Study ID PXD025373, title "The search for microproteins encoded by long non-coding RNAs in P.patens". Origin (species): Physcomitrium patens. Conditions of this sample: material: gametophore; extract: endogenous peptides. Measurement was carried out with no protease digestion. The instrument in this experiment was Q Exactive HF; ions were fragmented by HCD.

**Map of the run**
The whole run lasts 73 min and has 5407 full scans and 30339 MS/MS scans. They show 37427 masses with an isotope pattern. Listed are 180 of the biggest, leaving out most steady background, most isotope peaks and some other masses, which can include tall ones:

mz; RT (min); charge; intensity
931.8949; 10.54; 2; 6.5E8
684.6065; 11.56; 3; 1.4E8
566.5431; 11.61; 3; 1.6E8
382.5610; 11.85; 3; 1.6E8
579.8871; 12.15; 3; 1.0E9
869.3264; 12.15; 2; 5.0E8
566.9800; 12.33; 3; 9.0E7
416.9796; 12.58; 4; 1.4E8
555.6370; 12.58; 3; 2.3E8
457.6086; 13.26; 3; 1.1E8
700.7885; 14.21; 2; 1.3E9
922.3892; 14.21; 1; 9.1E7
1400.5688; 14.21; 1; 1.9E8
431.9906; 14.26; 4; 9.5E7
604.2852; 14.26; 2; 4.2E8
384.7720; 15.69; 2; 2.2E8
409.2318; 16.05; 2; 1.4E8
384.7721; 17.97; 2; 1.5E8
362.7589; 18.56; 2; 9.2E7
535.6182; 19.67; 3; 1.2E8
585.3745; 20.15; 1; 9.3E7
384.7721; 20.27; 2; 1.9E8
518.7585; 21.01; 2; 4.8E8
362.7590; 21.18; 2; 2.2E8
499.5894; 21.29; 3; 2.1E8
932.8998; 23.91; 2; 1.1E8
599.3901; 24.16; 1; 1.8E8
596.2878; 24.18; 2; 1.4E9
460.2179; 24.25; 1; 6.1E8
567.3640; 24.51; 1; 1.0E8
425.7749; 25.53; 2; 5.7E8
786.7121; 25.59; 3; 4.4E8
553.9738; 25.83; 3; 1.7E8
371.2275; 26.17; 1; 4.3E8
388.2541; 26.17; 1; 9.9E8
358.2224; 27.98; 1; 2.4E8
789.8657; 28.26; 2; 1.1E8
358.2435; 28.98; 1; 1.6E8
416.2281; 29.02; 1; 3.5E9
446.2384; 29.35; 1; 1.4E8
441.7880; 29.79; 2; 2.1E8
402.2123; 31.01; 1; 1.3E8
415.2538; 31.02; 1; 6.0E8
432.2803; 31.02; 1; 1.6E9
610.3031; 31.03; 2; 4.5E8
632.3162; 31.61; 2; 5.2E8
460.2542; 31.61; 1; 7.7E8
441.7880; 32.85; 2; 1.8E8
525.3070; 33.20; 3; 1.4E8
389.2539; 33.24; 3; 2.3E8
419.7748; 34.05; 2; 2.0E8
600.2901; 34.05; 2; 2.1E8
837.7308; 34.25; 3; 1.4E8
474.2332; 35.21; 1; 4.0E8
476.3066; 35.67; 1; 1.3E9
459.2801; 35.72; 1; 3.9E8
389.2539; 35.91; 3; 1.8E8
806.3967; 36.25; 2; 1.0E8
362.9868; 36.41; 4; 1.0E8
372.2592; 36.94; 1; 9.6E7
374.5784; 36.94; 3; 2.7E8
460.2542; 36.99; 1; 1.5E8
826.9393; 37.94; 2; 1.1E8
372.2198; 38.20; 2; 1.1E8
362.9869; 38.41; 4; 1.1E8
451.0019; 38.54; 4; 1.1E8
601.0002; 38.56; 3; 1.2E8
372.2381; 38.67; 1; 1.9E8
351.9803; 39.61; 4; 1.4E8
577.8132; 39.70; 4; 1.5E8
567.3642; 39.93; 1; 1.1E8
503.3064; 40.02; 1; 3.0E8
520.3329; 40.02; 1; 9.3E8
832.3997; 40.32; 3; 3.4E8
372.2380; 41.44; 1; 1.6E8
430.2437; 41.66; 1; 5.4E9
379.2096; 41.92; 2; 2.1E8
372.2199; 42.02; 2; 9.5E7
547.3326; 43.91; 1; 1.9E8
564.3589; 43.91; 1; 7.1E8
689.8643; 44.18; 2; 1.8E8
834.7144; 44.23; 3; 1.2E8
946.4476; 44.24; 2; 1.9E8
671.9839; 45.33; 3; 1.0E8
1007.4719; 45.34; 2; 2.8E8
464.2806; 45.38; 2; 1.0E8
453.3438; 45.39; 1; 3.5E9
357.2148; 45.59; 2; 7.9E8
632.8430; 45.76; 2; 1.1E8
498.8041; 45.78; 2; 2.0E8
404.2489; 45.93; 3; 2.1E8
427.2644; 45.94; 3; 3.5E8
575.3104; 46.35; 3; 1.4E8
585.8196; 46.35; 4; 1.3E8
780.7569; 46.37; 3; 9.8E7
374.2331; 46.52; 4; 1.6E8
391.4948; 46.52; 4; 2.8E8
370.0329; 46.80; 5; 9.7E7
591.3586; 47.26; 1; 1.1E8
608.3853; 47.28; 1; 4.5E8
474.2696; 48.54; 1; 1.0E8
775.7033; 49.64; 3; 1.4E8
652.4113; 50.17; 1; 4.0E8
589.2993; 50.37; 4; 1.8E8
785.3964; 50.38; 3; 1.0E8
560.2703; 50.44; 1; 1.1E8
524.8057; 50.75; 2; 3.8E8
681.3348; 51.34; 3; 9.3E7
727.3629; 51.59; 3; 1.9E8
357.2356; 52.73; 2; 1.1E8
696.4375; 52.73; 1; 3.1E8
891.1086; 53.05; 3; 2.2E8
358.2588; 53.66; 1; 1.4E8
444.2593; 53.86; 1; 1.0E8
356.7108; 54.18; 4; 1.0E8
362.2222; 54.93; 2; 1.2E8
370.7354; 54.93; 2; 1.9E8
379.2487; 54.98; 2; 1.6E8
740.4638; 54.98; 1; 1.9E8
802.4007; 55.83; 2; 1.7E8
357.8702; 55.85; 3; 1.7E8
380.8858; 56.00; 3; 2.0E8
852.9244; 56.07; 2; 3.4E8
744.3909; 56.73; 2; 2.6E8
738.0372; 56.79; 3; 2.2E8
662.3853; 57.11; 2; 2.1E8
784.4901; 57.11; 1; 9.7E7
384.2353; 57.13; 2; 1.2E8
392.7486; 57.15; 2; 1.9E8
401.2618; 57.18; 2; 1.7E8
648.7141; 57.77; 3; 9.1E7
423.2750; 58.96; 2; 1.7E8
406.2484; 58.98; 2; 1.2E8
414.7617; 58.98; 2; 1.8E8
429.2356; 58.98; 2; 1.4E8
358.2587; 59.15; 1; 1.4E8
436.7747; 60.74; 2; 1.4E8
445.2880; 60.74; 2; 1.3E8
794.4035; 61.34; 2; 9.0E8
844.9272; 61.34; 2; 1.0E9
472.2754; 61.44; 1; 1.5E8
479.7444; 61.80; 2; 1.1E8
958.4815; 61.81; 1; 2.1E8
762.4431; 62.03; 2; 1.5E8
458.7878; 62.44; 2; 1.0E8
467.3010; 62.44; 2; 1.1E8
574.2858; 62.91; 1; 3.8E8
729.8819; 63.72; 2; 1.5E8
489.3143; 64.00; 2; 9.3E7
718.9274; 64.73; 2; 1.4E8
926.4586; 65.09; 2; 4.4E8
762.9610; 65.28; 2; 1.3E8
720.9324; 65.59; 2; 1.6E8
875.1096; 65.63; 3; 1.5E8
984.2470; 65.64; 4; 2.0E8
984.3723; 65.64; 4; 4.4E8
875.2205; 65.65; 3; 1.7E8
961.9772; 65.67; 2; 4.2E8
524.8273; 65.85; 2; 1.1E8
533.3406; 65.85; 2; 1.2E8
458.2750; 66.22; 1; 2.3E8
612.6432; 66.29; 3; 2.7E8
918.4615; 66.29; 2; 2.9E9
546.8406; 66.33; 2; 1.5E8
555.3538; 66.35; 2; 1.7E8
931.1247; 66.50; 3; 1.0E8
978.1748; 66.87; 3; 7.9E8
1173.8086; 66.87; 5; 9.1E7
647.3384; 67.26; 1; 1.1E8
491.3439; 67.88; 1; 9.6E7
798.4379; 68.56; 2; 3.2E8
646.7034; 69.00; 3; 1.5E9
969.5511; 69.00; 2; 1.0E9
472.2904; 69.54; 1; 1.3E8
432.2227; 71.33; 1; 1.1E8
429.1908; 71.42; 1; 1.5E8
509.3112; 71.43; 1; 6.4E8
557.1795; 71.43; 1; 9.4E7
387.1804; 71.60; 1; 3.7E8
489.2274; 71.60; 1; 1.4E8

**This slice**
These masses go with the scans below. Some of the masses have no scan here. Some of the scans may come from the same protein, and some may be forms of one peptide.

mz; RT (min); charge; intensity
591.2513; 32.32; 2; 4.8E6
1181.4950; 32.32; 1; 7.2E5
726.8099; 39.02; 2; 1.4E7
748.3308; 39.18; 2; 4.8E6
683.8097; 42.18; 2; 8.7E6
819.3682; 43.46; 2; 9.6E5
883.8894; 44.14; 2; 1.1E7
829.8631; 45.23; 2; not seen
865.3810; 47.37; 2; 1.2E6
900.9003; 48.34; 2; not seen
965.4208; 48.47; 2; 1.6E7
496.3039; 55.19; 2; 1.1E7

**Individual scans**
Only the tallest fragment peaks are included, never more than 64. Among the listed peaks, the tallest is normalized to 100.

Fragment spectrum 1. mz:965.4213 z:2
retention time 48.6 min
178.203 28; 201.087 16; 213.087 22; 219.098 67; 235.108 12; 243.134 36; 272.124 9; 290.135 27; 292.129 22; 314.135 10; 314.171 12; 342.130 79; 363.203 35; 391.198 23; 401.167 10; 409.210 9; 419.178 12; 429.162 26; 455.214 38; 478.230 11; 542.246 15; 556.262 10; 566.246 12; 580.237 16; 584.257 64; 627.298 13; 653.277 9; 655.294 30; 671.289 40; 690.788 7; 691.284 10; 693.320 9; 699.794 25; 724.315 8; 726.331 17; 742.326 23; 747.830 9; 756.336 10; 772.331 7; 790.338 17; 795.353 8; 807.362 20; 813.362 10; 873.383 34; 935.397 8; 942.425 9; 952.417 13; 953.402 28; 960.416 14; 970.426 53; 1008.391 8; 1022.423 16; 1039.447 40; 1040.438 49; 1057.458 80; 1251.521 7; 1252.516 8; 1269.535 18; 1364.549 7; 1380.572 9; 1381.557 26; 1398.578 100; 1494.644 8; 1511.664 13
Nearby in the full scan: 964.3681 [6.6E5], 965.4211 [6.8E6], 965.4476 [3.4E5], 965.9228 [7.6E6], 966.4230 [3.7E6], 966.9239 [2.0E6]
Ion assignments: [(201.087, "y2-H2O"), (213.087, "internal-PD"), (219.098, "y2"), (235.108, "b2"), (243.134, "internal-EL"), (272.124, "y3-H2O"), (290.135, "y3"), (292.129, "b3"), (314.171, "internal-LEA"), (342.130, "internal-PDE"), (363.203, "a4"), (391.198, "b4"), (401.167, "y4-H2O"), (419.178, "y4"), (429.162, "internal-SPDE"), (455.214, "internal-PDEL"), (478.230, "b5"), (584.257, "internal-PDELE"), (655.294, "internal-PDELEA"), (693.320, "b7"), (790.338, "b8-NH3"), (807.362, "b8"), (873.383, "y8"), (942.425, "a9"), (952.417, "b9-H2O"), (953.402, "b9-NH3"), (960.416, "y9"), (970.426, "b9"), (1039.447, "b10-H2O"), (1040.438, "b10-NH3"), (1057.458, "b10"), (1251.521, "b12-H2O"), (1252.516, "b12-NH3"), (1269.535, "b12"), (1380.572, "b13-H2O"), (1381.557, "b13-NH3"), (1398.578, "b13"), (1494.644, "b14-NH3"), (1511.664, "b14")]
Call: YAGVSTNNYSPDELEAAE (99%)
Source protein: Uncharacterized protein (LOC112275967, A0A2K1IKE2)

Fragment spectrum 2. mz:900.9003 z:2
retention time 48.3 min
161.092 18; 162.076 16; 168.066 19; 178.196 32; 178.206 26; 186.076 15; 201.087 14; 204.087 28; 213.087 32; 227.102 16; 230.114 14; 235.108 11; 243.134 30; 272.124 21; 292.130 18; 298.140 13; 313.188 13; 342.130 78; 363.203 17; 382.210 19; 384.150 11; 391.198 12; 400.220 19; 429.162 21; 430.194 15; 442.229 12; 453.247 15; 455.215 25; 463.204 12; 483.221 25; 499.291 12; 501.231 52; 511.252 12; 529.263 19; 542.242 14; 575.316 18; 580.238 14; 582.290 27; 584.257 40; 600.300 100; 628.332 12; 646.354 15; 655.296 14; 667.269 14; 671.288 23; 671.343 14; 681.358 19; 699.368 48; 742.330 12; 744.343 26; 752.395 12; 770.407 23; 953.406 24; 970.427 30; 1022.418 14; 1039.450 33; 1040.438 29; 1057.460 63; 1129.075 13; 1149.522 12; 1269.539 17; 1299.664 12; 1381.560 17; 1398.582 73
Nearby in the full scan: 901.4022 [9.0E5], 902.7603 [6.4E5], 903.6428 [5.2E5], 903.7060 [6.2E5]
Relative to scan 1, the neutral mass is about 129.04 Da lighter. Recurring here: that scan's b2, b3, b4, b9, b10, b12 and b13. Shifted by that mass: that scan's y3 to 161.092 (y2 here), y8 to 744.343 (y7 here).
Ion assignments: [(161.092, "y2"), (235.108, "b2"), (272.124, "y3-H2O"), (292.130, "b3"), (342.130, "internal-PDE"), (363.203, "a4"), (391.198, "b4"), (429.162, "internal-SPDE"), (455.215, "internal-PDEL"), (584.257, "internal-PDELE"), (655.296, "internal-PDELEA"), (744.343, "y7"), (953.406, "b9-NH3"), (970.427, "b9"), (1039.450, "b10-H2O"), (1040.438, "b10-NH3"), (1057.460, "b10"), (1269.539, "b12"), (1381.560, "b13-NH3"), (1398.582, "b13")]
Call: YAGVSTNNYSPDELEAA (99%)
Source protein: Uncharacterized protein (LOC112275967, A0A2K1IKE2)

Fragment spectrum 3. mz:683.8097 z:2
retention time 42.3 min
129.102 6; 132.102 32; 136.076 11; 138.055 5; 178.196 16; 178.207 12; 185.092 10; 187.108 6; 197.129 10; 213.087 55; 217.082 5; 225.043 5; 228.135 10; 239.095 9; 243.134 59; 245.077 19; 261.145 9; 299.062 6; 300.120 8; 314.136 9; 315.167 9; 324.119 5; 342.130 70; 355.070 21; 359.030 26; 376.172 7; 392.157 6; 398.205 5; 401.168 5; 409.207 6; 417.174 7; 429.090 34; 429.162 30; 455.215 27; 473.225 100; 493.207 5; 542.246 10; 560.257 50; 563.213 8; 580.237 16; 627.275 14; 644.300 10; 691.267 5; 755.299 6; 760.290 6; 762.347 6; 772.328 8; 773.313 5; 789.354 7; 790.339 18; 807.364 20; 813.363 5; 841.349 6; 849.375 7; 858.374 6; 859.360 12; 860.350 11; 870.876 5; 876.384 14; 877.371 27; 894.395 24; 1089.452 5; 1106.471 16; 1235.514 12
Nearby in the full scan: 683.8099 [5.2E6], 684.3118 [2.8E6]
Ion assignments: [(132.102, "y1"), (136.076, "imm Y"), (185.092, "internal-SP"), (187.108, "internal-VS"), (213.087, "internal-PD"), (217.082, "internal-DE-CO"), (228.135, "b3"), (243.134, "y2-H2O"), (245.077, "internal-DE"), (261.145, "y2"), (300.120, "internal-SPD"), (315.167, "b4"), (324.119, "internal-PDE-H2O"), (342.130, "internal-PDE"), (376.172, "y3"), (392.157, "internal-NNY"), (398.205, "b5-H2O"), (417.174, "internal-STNN"), (429.162, "internal-SPDE"), (455.215, "y4-H2O"), (473.225, "y4"), (493.207, "internal-TNNY"), (542.246, "y5-H2O"), (560.257, "y5"), (627.275, "b7-NH3"), (644.300, "b7"), (789.354, "b8-H2O"), (790.339, "b8-NH3"), (807.364, "b8"), (876.384, "b9-H2O"), (877.371, "b9-NH3"), (894.395, "b9"), (1089.452, "b11-NH3"), (1106.471, "b11"), (1235.514, "b12")]
Call: AGVSTNNYSPDEL (99%)
Source protein: Uncharacterized protein (LOC112275967, A0A2K1IKE2)

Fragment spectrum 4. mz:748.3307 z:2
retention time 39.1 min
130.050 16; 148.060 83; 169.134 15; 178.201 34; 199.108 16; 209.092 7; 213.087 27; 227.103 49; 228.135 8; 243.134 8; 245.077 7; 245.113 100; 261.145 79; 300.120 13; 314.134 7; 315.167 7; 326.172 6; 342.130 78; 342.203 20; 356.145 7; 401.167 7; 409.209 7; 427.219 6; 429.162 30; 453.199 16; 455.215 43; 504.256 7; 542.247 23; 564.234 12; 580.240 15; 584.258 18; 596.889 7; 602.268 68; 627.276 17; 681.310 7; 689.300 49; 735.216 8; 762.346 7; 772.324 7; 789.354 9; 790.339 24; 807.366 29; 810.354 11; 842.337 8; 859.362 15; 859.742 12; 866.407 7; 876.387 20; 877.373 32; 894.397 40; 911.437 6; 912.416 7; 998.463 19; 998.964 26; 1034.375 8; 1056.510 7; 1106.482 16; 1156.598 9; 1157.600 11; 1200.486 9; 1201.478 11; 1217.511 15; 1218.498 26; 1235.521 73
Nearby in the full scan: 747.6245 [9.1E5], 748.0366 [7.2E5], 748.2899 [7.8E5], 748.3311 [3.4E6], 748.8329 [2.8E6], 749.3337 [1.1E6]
Compared with scan 3, the neutral mass is about 129.04 Da heavier. Recurring here: scan 3's b3, b4, b8, b9, b11 and b12. Shifted by that mass: scan 3's y1 to 261.145 (y2 here), y4 to 602.268 (y5 here), y5 to 689.300 (y6 here).
Ion assignments: [(130.050, "y1-H2O"), (148.060, "y1"), (213.087, "internal-PD"), (228.135, "b3"), (243.134, "y2-H2O"), (245.077, "internal-DE"), (261.145, "y2"), (300.120, "internal-SPD"), (315.167, "b4"), (342.130, "internal-PDE"), (429.162, "internal-SPDE"), (455.215, "internal-PDEL"), (584.258, "y5-H2O"), (602.268, "y5"), (627.276, "b7-NH3"), (689.300, "y6"), (789.354, "b8-H2O"), (790.339, "b8-NH3"), (807.366, "b8"), (866.407, "a9"), (876.387, "b9-H2O"), (877.373, "b9-NH3"), (894.397, "b9"), (1106.482, "b11"), (1217.511, "b12-H2O"), (1218.498, "b12-NH3"), (1235.521, "b12")]
Call: AGVSTNNYSPDELE (99%)
Source protein: Uncharacterized protein (LOC112275967, A0A2K1IKE2)

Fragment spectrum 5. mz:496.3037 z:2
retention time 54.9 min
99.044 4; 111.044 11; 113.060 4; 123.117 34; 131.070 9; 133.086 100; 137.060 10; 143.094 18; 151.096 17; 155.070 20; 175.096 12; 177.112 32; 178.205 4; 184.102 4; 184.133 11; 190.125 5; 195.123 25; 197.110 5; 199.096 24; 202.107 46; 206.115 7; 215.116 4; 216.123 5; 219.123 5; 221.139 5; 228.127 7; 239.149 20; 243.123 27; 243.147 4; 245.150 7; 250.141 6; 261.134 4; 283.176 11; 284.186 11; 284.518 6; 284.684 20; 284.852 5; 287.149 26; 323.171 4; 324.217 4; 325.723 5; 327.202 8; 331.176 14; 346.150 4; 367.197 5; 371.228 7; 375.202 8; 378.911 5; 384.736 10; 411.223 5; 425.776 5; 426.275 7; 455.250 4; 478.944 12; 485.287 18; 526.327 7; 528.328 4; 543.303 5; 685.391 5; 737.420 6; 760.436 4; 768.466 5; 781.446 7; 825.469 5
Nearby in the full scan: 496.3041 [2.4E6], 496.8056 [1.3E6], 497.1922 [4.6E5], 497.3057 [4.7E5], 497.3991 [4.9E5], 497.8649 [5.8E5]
Ion assignments: nothing assigned
Call: no confident match

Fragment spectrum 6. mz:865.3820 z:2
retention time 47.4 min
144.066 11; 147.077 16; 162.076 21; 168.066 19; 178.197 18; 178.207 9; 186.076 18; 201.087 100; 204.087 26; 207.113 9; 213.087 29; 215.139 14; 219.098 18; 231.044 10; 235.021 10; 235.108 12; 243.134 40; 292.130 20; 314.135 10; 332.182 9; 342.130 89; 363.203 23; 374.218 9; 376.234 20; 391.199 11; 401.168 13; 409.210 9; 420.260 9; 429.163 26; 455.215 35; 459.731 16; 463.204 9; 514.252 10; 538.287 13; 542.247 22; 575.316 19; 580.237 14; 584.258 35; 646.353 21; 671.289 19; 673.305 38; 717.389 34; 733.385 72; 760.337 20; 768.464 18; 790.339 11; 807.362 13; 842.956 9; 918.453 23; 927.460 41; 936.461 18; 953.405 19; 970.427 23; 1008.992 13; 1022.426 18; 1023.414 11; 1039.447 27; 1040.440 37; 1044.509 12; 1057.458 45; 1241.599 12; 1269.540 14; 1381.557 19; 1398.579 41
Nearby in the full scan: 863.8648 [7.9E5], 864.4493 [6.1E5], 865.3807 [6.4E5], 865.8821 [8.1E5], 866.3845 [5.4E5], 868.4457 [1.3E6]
Compared with scan 2, the neutral mass is about 71.04 Da lighter. Shared peaks include scan 2's b2, b3, b4, b9, b10, b12 and b13. Shifted by that mass: that scan's y7 to 673.305 (y6 here).
Ion assignments: [(201.087, "y2-H2O"), (207.113, "a2"), (219.098, "y2"), (235.108, "b2"), (292.130, "b3"), (332.182, "y3"), (342.130, "internal-PDE"), (363.203, "a4"), (391.199, "b4"), (429.163, "internal-SPDE"), (455.215, "internal-PDEL"), (584.258, "internal-PDELE"), (673.305, "y6"), (760.337, "y7"), (790.339, "b8-NH3"), (807.362, "b8"), (953.405, "b9-NH3"), (970.427, "b9"), (1039.447, "b10-H2O"), (1040.440, "b10-NH3"), (1057.458, "b10"), (1269.540, "b12"), (1381.557, "b13-NH3"), (1398.579, "b13")]
Call: YAGVSTNNYSPDELEA (99%)
Source protein: Uncharacterized protein (LOC112275967, A0A2K1IKE2)

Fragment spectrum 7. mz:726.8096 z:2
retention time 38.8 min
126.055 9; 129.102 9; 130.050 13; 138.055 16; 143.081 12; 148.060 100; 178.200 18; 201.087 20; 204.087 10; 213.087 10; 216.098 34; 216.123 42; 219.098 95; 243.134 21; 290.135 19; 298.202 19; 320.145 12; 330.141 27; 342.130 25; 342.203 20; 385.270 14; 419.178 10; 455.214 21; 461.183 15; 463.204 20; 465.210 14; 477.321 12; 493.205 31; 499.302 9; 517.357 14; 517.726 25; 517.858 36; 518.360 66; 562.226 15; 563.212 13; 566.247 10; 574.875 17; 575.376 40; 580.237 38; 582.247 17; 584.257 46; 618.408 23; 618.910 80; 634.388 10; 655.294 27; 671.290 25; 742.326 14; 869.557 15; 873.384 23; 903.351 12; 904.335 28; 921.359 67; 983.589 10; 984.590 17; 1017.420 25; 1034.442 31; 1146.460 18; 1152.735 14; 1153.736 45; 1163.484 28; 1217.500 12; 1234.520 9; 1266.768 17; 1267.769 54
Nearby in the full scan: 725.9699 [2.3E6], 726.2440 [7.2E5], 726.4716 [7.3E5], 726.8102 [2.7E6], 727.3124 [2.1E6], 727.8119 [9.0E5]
Relative to scan 1, the neutral mass is about 477.22 Da lighter. Shared peaks include that scan's y2, y3, y4 and y8. Shifted by that mass: scan 1's b7 to 216.098 (b2 here), b8 to 330.141 (b3 here), b9 to 493.205 (b4 here), b10 to 580.237 (b5 here), b13 to 921.359 (b8 here).
Ion assignments: [(130.050, "y1-H2O"), (143.081, "internal-AA"), (148.060, "y1"), (201.087, "y2-H2O"), (213.087, "internal-PD"), (216.098, "b2"), (219.098, "y2"), (243.134, "internal-EL"), (290.135, "y3"), (330.141, "b3"), (342.130, "internal-PDE"), (419.178, "y4"), (455.214, "internal-PDEL"), (465.210, "a4"), (493.205, "b4"), (562.226, "b5-H2O"), (563.212, "b5-NH3"), (580.237, "b5"), (584.257, "internal-PDELE"), (655.294, "internal-PDELEA"), (873.384, "y8"), (903.351, "b8-H2O"), (904.335, "b8-NH3"), (921.359, "b8"), (1017.420, "b9-NH3"), (1034.442, "b9"), (1146.460, "b10-NH3"), (1163.484, "b10"), (1217.500, "b11-NH3"), (1234.520, "b11")]
Call: TNNYSPDELEAAE (99%)
Source protein: Uncharacterized protein (LOC112275967, A0A2K1IKE2)

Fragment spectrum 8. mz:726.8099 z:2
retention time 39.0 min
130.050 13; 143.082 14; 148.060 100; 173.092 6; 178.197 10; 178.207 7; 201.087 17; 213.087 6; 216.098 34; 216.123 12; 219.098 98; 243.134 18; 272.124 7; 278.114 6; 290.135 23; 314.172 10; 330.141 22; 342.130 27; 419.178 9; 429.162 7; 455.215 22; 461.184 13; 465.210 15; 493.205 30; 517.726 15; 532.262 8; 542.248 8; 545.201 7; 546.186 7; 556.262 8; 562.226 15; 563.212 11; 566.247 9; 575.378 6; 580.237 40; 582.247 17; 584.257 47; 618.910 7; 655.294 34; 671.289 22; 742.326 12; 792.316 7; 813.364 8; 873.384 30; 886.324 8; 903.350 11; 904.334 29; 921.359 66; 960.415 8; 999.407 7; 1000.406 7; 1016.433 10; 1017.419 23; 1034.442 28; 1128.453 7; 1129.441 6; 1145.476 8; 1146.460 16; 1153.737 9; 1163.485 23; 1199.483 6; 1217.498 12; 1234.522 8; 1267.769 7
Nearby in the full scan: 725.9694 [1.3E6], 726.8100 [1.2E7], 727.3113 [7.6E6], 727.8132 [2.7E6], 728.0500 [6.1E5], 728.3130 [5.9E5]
The same precursor as scan 7 and at about the same time. Shared peaks include that scan's b9, b10, b11, y1, y2, y3, y4 and y8.
Ion assignments: [(130.050, "y1-H2O"), (143.082, "internal-AA"), (148.060, "y1"), (201.087, "y2-H2O"), (213.087, "internal-PD"), (216.098, "b2"), (219.098, "y2"), (243.134, "internal-EL"), (272.124, "y3-H2O"), (278.114, "internal-NY"), (290.135, "y3"), (314.172, "internal-LEA"), (330.141, "b3"), (342.130, "internal-PDE"), (419.178, "y4"), (429.162, "internal-SPDE"), (455.215, "internal-PDEL"), (465.210, "a4"), (493.205, "b4"), (532.262, "y5"), (562.226, "b5-H2O"), (563.212, "b5-NH3"), (580.237, "b5"), (584.257, "internal-PDELE"), (655.294, "internal-PDELEA"), (792.316, "b7"), (873.384, "y8"), (903.350, "b8-H2O"), (904.334, "b8-NH3"), (921.359, "b8"), (960.415, "y9"), (1016.433, "b9-H2O"), (1017.419, "b9-NH3"), (1034.442, "b9"), (1145.476, "b10-H2O"), (1146.460, "b10-NH3"), (1163.485, "b10"), (1217.498, "b11-NH3"), (1234.522, "b11")]
Call: TNNYSPDELEAAE (99%)
Source protein: Uncharacterized protein (LOC112275967, A0A2K1IKE2)

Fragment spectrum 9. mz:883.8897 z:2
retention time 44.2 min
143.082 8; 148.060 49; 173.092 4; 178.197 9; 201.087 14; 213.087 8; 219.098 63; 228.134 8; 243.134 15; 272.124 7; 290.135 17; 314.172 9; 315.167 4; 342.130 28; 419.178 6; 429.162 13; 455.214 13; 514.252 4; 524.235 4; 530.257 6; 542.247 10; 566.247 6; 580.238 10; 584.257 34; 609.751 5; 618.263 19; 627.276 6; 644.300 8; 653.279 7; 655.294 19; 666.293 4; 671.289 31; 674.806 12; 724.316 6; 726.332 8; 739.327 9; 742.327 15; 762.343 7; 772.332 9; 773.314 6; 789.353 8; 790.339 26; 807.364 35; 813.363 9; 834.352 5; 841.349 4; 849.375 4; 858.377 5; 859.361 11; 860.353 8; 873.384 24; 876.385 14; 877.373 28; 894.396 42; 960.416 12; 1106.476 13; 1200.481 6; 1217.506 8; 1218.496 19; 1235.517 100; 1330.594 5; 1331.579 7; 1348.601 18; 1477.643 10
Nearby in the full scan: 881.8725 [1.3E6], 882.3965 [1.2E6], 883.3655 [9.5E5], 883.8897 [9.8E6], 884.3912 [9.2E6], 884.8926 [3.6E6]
Compared with scan 1, this peptide measures about 163.06 Da lighter. Recurring here: that scan's y2, y3, y4, y8 and y9. Shifted by that mass: scan 1's b4 to 228.134 (b3 here), b5 to 315.167 (b4 here), b7 to 530.257 (b6 here), b8 to 644.300 (b7 here), b9 to 807.364 (b8 here).
Ion assignments: [(143.082, "internal-AA"), (148.060, "y1"), (201.087, "y2-H2O"), (213.087, "internal-PD"), (219.098, "y2"), (228.134, "b3"), (243.134, "internal-EL"), (272.124, "y3-H2O"), (290.135, "y3"), (314.172, "internal-LEA"), (315.167, "b4"), (342.130, "internal-PDE"), (419.178, "y4"), (429.162, "internal-SPDE"), (455.214, "internal-PDEL"), (514.252, "y5-H2O"), (530.257, "b6"), (584.257, "internal-PDELE"), (627.276, "b7-NH3"), (644.300, "b7"), (655.294, "internal-PDELEA"), (789.353, "b8-H2O"), (790.339, "b8-NH3"), (807.364, "b8"), (873.384, "y8"), (876.385, "b9-H2O"), (877.373, "b9-NH3"), (894.396, "b9"), (960.416, "y9"), (1106.476, "b11"), (1217.506, "b12-H2O"), (1218.496, "b12-NH3"), (1235.517, "b12"), (1330.594, "b13-H2O"), (1331.579, "b13-NH3"), (1348.601, "b13"), (1477.643, "b14")]
Call: AGVSTNNYSPDELEAAE (99%)
Source protein: Uncharacterized protein (LOC112275967, A0A2K1IKE2)

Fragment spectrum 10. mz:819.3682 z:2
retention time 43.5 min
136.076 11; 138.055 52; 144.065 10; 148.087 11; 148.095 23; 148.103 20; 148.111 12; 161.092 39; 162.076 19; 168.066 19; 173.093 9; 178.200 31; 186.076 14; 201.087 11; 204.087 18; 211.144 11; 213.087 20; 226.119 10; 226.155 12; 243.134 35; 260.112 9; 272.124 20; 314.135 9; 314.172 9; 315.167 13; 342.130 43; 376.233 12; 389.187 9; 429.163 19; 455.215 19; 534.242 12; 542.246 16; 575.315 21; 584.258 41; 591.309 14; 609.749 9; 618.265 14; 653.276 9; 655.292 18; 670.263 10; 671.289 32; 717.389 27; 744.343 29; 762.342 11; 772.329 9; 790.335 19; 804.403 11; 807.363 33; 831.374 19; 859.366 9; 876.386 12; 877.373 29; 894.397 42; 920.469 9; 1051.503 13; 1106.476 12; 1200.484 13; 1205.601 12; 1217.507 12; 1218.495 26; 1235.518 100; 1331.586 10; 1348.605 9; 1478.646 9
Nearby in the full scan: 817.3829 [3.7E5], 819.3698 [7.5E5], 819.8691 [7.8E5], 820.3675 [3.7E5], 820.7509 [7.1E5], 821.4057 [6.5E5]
Against scan 9, this peptide measures about 129.04 Da lighter. Recurring here: scan 9's b4, b8, b9, b11, b12 and b13. Shifted by that mass: scan 9's y3 to 161.092 (y2 here), y8 to 744.343 (y7 here), y9 to 831.374 (y8 here).
Ion assignments: [(136.076, "imm Y"), (161.092, "y2"), (272.124, "y3-H2O"), (314.172, "internal-LEA"), (315.167, "b4"), (342.130, "internal-PDE"), (429.163, "internal-SPDE"), (455.215, "internal-PDEL"), (584.258, "internal-PDELE"), (655.292, "internal-PDELEA"), (744.343, "y7"), (790.335, "b8-NH3"), (807.363, "b8"), (831.374, "y8"), (876.386, "b9-H2O"), (877.373, "b9-NH3"), (894.397, "b9"), (1106.476, "b11"), (1217.507, "b12-H2O"), (1218.495, "b12-NH3"), (1235.518, "b12"), (1331.586, "b13-NH3"), (1348.605, "b13")]
Call: AGVSTNNYSPDELEAA (90%)
Source protein: Uncharacterized protein (LOC112275967, A0A2K1IKE2)

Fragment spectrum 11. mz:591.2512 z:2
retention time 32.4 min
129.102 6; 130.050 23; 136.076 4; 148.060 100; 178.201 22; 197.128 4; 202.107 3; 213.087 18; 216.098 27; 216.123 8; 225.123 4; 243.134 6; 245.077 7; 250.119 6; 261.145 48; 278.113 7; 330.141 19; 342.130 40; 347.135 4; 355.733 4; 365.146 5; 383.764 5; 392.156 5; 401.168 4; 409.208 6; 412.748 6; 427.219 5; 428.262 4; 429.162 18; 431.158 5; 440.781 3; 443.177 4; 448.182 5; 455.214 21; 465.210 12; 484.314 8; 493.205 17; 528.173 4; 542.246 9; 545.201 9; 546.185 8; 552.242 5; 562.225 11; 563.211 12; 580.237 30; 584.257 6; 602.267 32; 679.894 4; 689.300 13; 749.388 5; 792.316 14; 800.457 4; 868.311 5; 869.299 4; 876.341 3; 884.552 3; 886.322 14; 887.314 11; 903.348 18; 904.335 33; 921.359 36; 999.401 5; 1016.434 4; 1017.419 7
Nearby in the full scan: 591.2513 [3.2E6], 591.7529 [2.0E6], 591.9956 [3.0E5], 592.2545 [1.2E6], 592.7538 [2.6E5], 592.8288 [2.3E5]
Relative to scan 7, this peptide measures about 271.12 Da lighter. The peaks in common include scan 7's b2, b3, b4, b5, b8 and y1. Shifted by that mass: that scan's y8 to 602.267 (y5 here).
Ion assignments: [(130.050, "y1-H2O"), (136.076, "imm Y"), (148.060, "y1"), (213.087, "internal-PD"), (216.098, "b2"), (243.134, "y2-H2O"), (245.077, "internal-DE"), (250.119, "internal-NY-CO"), (261.145, "y2"), (278.113, "internal-NY"), (330.141, "b3"), (342.130, "internal-PDE"), (347.135, "internal-NYS-H2O"), (365.146, "internal-NYS"), (392.156, "internal-NNY"), (429.162, "internal-SPDE"), (455.214, "internal-PDEL"), (465.210, "a4"), (493.205, "b4"), (552.242, "a5"), (562.225, "b5-H2O"), (563.211, "b5-NH3"), (580.237, "b5"), (584.257, "y5-H2O"), (602.267, "y5"), (689.300, "y6"), (792.316, "b7"), (903.348, "b8-H2O"), (904.335, "b8-NH3"), (921.359, "b8"), (1016.434, "b9-H2O"), (1017.419, "b9-NH3")]
Call: TNNYSPDELE (98%)
Source protein: Uncharacterized protein (LOC112275967, A0A2K1IKE2)

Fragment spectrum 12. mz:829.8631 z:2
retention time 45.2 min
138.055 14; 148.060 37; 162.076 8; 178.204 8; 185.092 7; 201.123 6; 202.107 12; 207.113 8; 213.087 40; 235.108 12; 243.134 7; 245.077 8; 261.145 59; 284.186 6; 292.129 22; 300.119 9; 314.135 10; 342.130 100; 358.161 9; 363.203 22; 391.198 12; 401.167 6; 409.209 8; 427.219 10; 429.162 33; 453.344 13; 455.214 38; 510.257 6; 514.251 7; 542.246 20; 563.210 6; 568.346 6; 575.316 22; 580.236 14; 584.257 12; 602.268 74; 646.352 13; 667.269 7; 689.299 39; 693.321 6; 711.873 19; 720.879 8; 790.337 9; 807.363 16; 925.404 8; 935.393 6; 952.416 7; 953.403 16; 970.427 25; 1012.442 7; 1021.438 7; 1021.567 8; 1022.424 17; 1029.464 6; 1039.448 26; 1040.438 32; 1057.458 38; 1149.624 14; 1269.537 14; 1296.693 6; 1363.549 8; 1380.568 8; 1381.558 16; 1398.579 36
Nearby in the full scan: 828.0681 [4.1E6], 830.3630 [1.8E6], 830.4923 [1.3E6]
Relative to scan 6, the neutral mass is about 71.04 Da lighter. Recurring here: that scan's b2, b3, b4, b8, b9, b10, b12 and b13. Moved by the same mass: that scan's y2 to 148.060 (y1 here), y3 to 261.145 (y2 here), y6 to 602.268 (y5 here), y7 to 689.299 (y6 here).
Ion assignments: [(148.060, "y1"), (185.092, "internal-SP"), (207.113, "a2"), (213.087, "internal-PD"), (235.108, "b2"), (243.134, "y2-H2O"), (245.077, "internal-DE"), (261.145, "y2"), (292.129, "b3"), (300.119, "internal-SPD"), (342.130, "internal-PDE"), (358.161, "internal-DEL"), (363.203, "a4"), (391.198, "b4"), (429.162, "internal-SPDE"), (455.214, "internal-PDEL"), (584.257, "y5-H2O"), (602.268, "y5"), (689.299, "y6"), (693.321, "b7"), (790.337, "b8-NH3"), (807.363, "b8"), (952.416, "b9-H2O"), (953.403, "b9-NH3"), (970.427, "b9"), (1029.464, "a10"), (1039.448, "b10-H2O"), (1040.438, "b10-NH3"), (1057.458, "b10"), (1269.537, "b12"), (1380.568, "b13-H2O"), (1381.558, "b13-NH3"), (1398.579, "b13")]
Call: YAGVSTNNYSPDELE (99%)
Source protein: Uncharacterized protein (LOC112275967, A0A2K1IKE2)

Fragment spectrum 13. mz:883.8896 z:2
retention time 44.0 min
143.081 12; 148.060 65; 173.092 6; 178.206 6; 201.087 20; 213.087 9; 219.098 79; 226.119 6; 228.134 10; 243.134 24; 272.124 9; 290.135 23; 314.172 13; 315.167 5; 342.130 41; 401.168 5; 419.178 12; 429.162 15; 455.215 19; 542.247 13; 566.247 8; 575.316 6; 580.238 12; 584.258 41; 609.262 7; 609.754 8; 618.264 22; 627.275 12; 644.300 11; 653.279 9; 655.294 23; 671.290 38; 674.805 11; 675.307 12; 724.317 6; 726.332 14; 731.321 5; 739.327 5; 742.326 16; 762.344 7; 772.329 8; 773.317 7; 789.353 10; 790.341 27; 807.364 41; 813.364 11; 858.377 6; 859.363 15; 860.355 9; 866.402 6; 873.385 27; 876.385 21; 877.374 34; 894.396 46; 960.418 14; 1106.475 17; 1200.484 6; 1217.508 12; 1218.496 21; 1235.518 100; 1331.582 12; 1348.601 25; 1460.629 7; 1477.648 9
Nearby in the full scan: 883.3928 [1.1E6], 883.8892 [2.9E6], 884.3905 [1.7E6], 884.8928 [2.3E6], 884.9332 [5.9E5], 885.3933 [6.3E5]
Same precursor as scan 9 and at about the same time. The peaks in common include that scan's b13, b14, y1, y2, y3, y4, y8 and y9.
Ion assignments: [(143.081, "internal-AA"), (148.060, "y1"), (201.087, "y2-H2O"), (213.087, "internal-PD"), (219.098, "y2"), (228.134, "b3"), (243.134, "internal-EL"), (272.124, "y3-H2O"), (290.135, "y3"), (314.172, "internal-LEA"), (315.167, "b4"), (342.130, "internal-PDE"), (401.168, "y4-H2O"), (419.178, "y4"), (429.162, "internal-SPDE"), (455.215, "internal-PDEL"), (584.258, "internal-PDELE"), (627.275, "b7-NH3"), (644.300, "b7"), (655.294, "internal-PDELEA"), (789.353, "b8-H2O"), (790.341, "b8-NH3"), (807.364, "b8"), (866.402, "a9"), (873.385, "y8"), (876.385, "b9-H2O"), (877.374, "b9-NH3"), (894.396, "b9"), (960.418, "y9"), (1106.475, "b11"), (1217.508, "b12-H2O"), (1218.496, "b12-NH3"), (1235.518, "b12"), (1331.582, "b13-NH3"), (1348.601, "b13"), (1460.629, "b14-NH3"), (1477.648, "b14")]
Call: AGVSTNNYSPDELEAAE (99%)
Source protein: Uncharacterized protein (LOC112275967, A0A2K1IKE2)

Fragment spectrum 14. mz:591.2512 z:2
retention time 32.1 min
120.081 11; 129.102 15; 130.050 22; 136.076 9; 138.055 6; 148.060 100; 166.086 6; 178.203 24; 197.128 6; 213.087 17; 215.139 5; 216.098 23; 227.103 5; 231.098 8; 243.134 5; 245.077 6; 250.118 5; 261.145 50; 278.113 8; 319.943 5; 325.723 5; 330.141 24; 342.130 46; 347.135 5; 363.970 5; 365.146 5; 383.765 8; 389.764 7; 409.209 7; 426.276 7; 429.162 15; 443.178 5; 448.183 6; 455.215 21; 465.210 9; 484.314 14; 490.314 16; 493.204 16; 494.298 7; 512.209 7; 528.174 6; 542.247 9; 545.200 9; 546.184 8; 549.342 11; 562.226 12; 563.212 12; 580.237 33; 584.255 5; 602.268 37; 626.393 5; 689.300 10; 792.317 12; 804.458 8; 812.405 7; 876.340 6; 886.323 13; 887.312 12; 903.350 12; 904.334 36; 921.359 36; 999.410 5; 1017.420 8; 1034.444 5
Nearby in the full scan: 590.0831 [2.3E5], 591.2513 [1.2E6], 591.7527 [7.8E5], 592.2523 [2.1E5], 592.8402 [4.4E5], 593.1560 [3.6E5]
Same precursor as scan 11 and at about the same time. Shared peaks include scan 11's b4, b5, b7, b8, y1, y2, y5 and y6.
Ion assignments: [(130.050, "y1-H2O"), (136.076, "imm Y"), (148.060, "y1"), (213.087, "internal-PD"), (216.098, "b2"), (243.134, "y2-H2O"), (245.077, "internal-DE"), (250.118, "internal-NY-CO"), (261.145, "y2"), (278.113, "internal-NY"), (330.141, "b3"), (342.130, "internal-PDE"), (347.135, "internal-NYS-H2O"), (365.146, "internal-NYS"), (429.162, "internal-SPDE"), (455.215, "internal-PDEL"), (465.210, "a4"), (493.204, "b4"), (562.226, "b5-H2O"), (563.212, "b5-NH3"), (580.237, "b5"), (584.255, "y5-H2O"), (602.268, "y5"), (689.300, "y6"), (792.317, "b7"), (903.350, "b8-H2O"), (904.334, "b8-NH3"), (921.359, "b8"), (1017.420, "b9-NH3"), (1034.444, "b9")]
Call: TNNYSPDELE (98%)
Source protein: Uncharacterized protein (LOC112275967, A0A2K1IKE2)

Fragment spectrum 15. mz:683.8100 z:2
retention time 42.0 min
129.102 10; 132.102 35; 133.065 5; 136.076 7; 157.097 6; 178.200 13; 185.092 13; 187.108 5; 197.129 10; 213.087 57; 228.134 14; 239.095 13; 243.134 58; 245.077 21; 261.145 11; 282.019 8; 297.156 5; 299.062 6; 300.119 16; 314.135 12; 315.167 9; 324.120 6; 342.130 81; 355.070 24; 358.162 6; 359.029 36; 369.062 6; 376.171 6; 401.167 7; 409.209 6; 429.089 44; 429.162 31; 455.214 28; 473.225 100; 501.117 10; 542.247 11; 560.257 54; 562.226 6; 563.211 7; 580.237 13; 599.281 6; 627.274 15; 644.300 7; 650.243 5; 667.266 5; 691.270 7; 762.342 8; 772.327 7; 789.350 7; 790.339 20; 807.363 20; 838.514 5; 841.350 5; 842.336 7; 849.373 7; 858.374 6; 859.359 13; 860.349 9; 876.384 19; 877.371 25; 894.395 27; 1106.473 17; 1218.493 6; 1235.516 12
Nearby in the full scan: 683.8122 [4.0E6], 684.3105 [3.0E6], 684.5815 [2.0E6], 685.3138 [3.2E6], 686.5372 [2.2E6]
The same precursor as scan 3 and at about the same time. Recurring here: that scan's b9, b11, b12, y1, y2, y3, y4 and y5.
Ion assignments: [(129.102, "internal-GV-CO"), (132.102, "y1"), (136.076, "imm Y"), (157.097, "internal-GV"), (185.092, "internal-SP"), (187.108, "internal-VS"), (213.087, "internal-PD"), (228.134, "b3"), (243.134, "y2-H2O"), (245.077, "internal-DE"), (261.145, "y2"), (297.156, "b4-H2O"), (300.119, "internal-SPD"), (315.167, "b4"), (324.120, "internal-PDE-H2O"), (342.130, "internal-PDE"), (358.162, "y3-H2O"), (376.171, "y3"), (429.162, "internal-SPDE"), (455.214, "y4-H2O"), (473.225, "y4"), (542.247, "y5-H2O"), (560.257, "y5"), (627.274, "b7-NH3"), (644.300, "b7"), (789.350, "b8-H2O"), (790.339, "b8-NH3"), (807.363, "b8"), (876.384, "b9-H2O"), (877.371, "b9-NH3"), (894.395, "b9"), (1106.473, "b11"), (1218.493, "b12-NH3"), (1235.516, "b12")]
Call: AGVSTNNYSPDEL (99%)
Source protein: Uncharacterized protein (LOC112275967, A0A2K1IKE2)

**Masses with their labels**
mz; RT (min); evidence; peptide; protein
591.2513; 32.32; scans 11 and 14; TNNYSPDELE; Uncharacterized protein (A0A2K1IKE2)
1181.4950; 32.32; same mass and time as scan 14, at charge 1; TNNYSPDELE; Uncharacterized protein (A0A2K1IKE2)
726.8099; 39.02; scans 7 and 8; TNNYSPDELEAAE; Uncharacterized protein (A0A2K1IKE2)
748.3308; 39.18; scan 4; AGVSTNNYSPDELE; Uncharacterized protein (A0A2K1IKE2)
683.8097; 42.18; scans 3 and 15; AGVSTNNYSPDEL; Uncharacterized protein (A0A2K1IKE2)
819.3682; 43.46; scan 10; AGVSTNNYSPDELEAA; Uncharacterized protein (A0A2K1IKE2)
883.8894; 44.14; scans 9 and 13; AGVSTNNYSPDELEAAE; Uncharacterized protein (A0A2K1IKE2)
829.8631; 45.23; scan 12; YAGVSTNNYSPDELE; Uncharacterized protein (A0A2K1IKE2)
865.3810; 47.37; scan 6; YAGVSTNNYSPDELEA; Uncharacterized protein (A0A2K1IKE2)
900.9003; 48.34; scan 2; YAGVSTNNYSPDELEAA; Uncharacterized protein (A0A2K1IKE2)
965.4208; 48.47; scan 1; YAGVSTNNYSPDELEAAE; Uncharacterized protein (A0A2K1IKE2)
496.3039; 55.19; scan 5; unassigned; -

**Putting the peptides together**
- Scans 1, 2, 3, 4, 6, 7, 8, 9, 10, 11, 12, 13, 14 and 15: 10 peptides of Uncharacterized protein (LOC112275967, A0A2K1IKE2). These scans cover residues 117-134 of its 134 residues.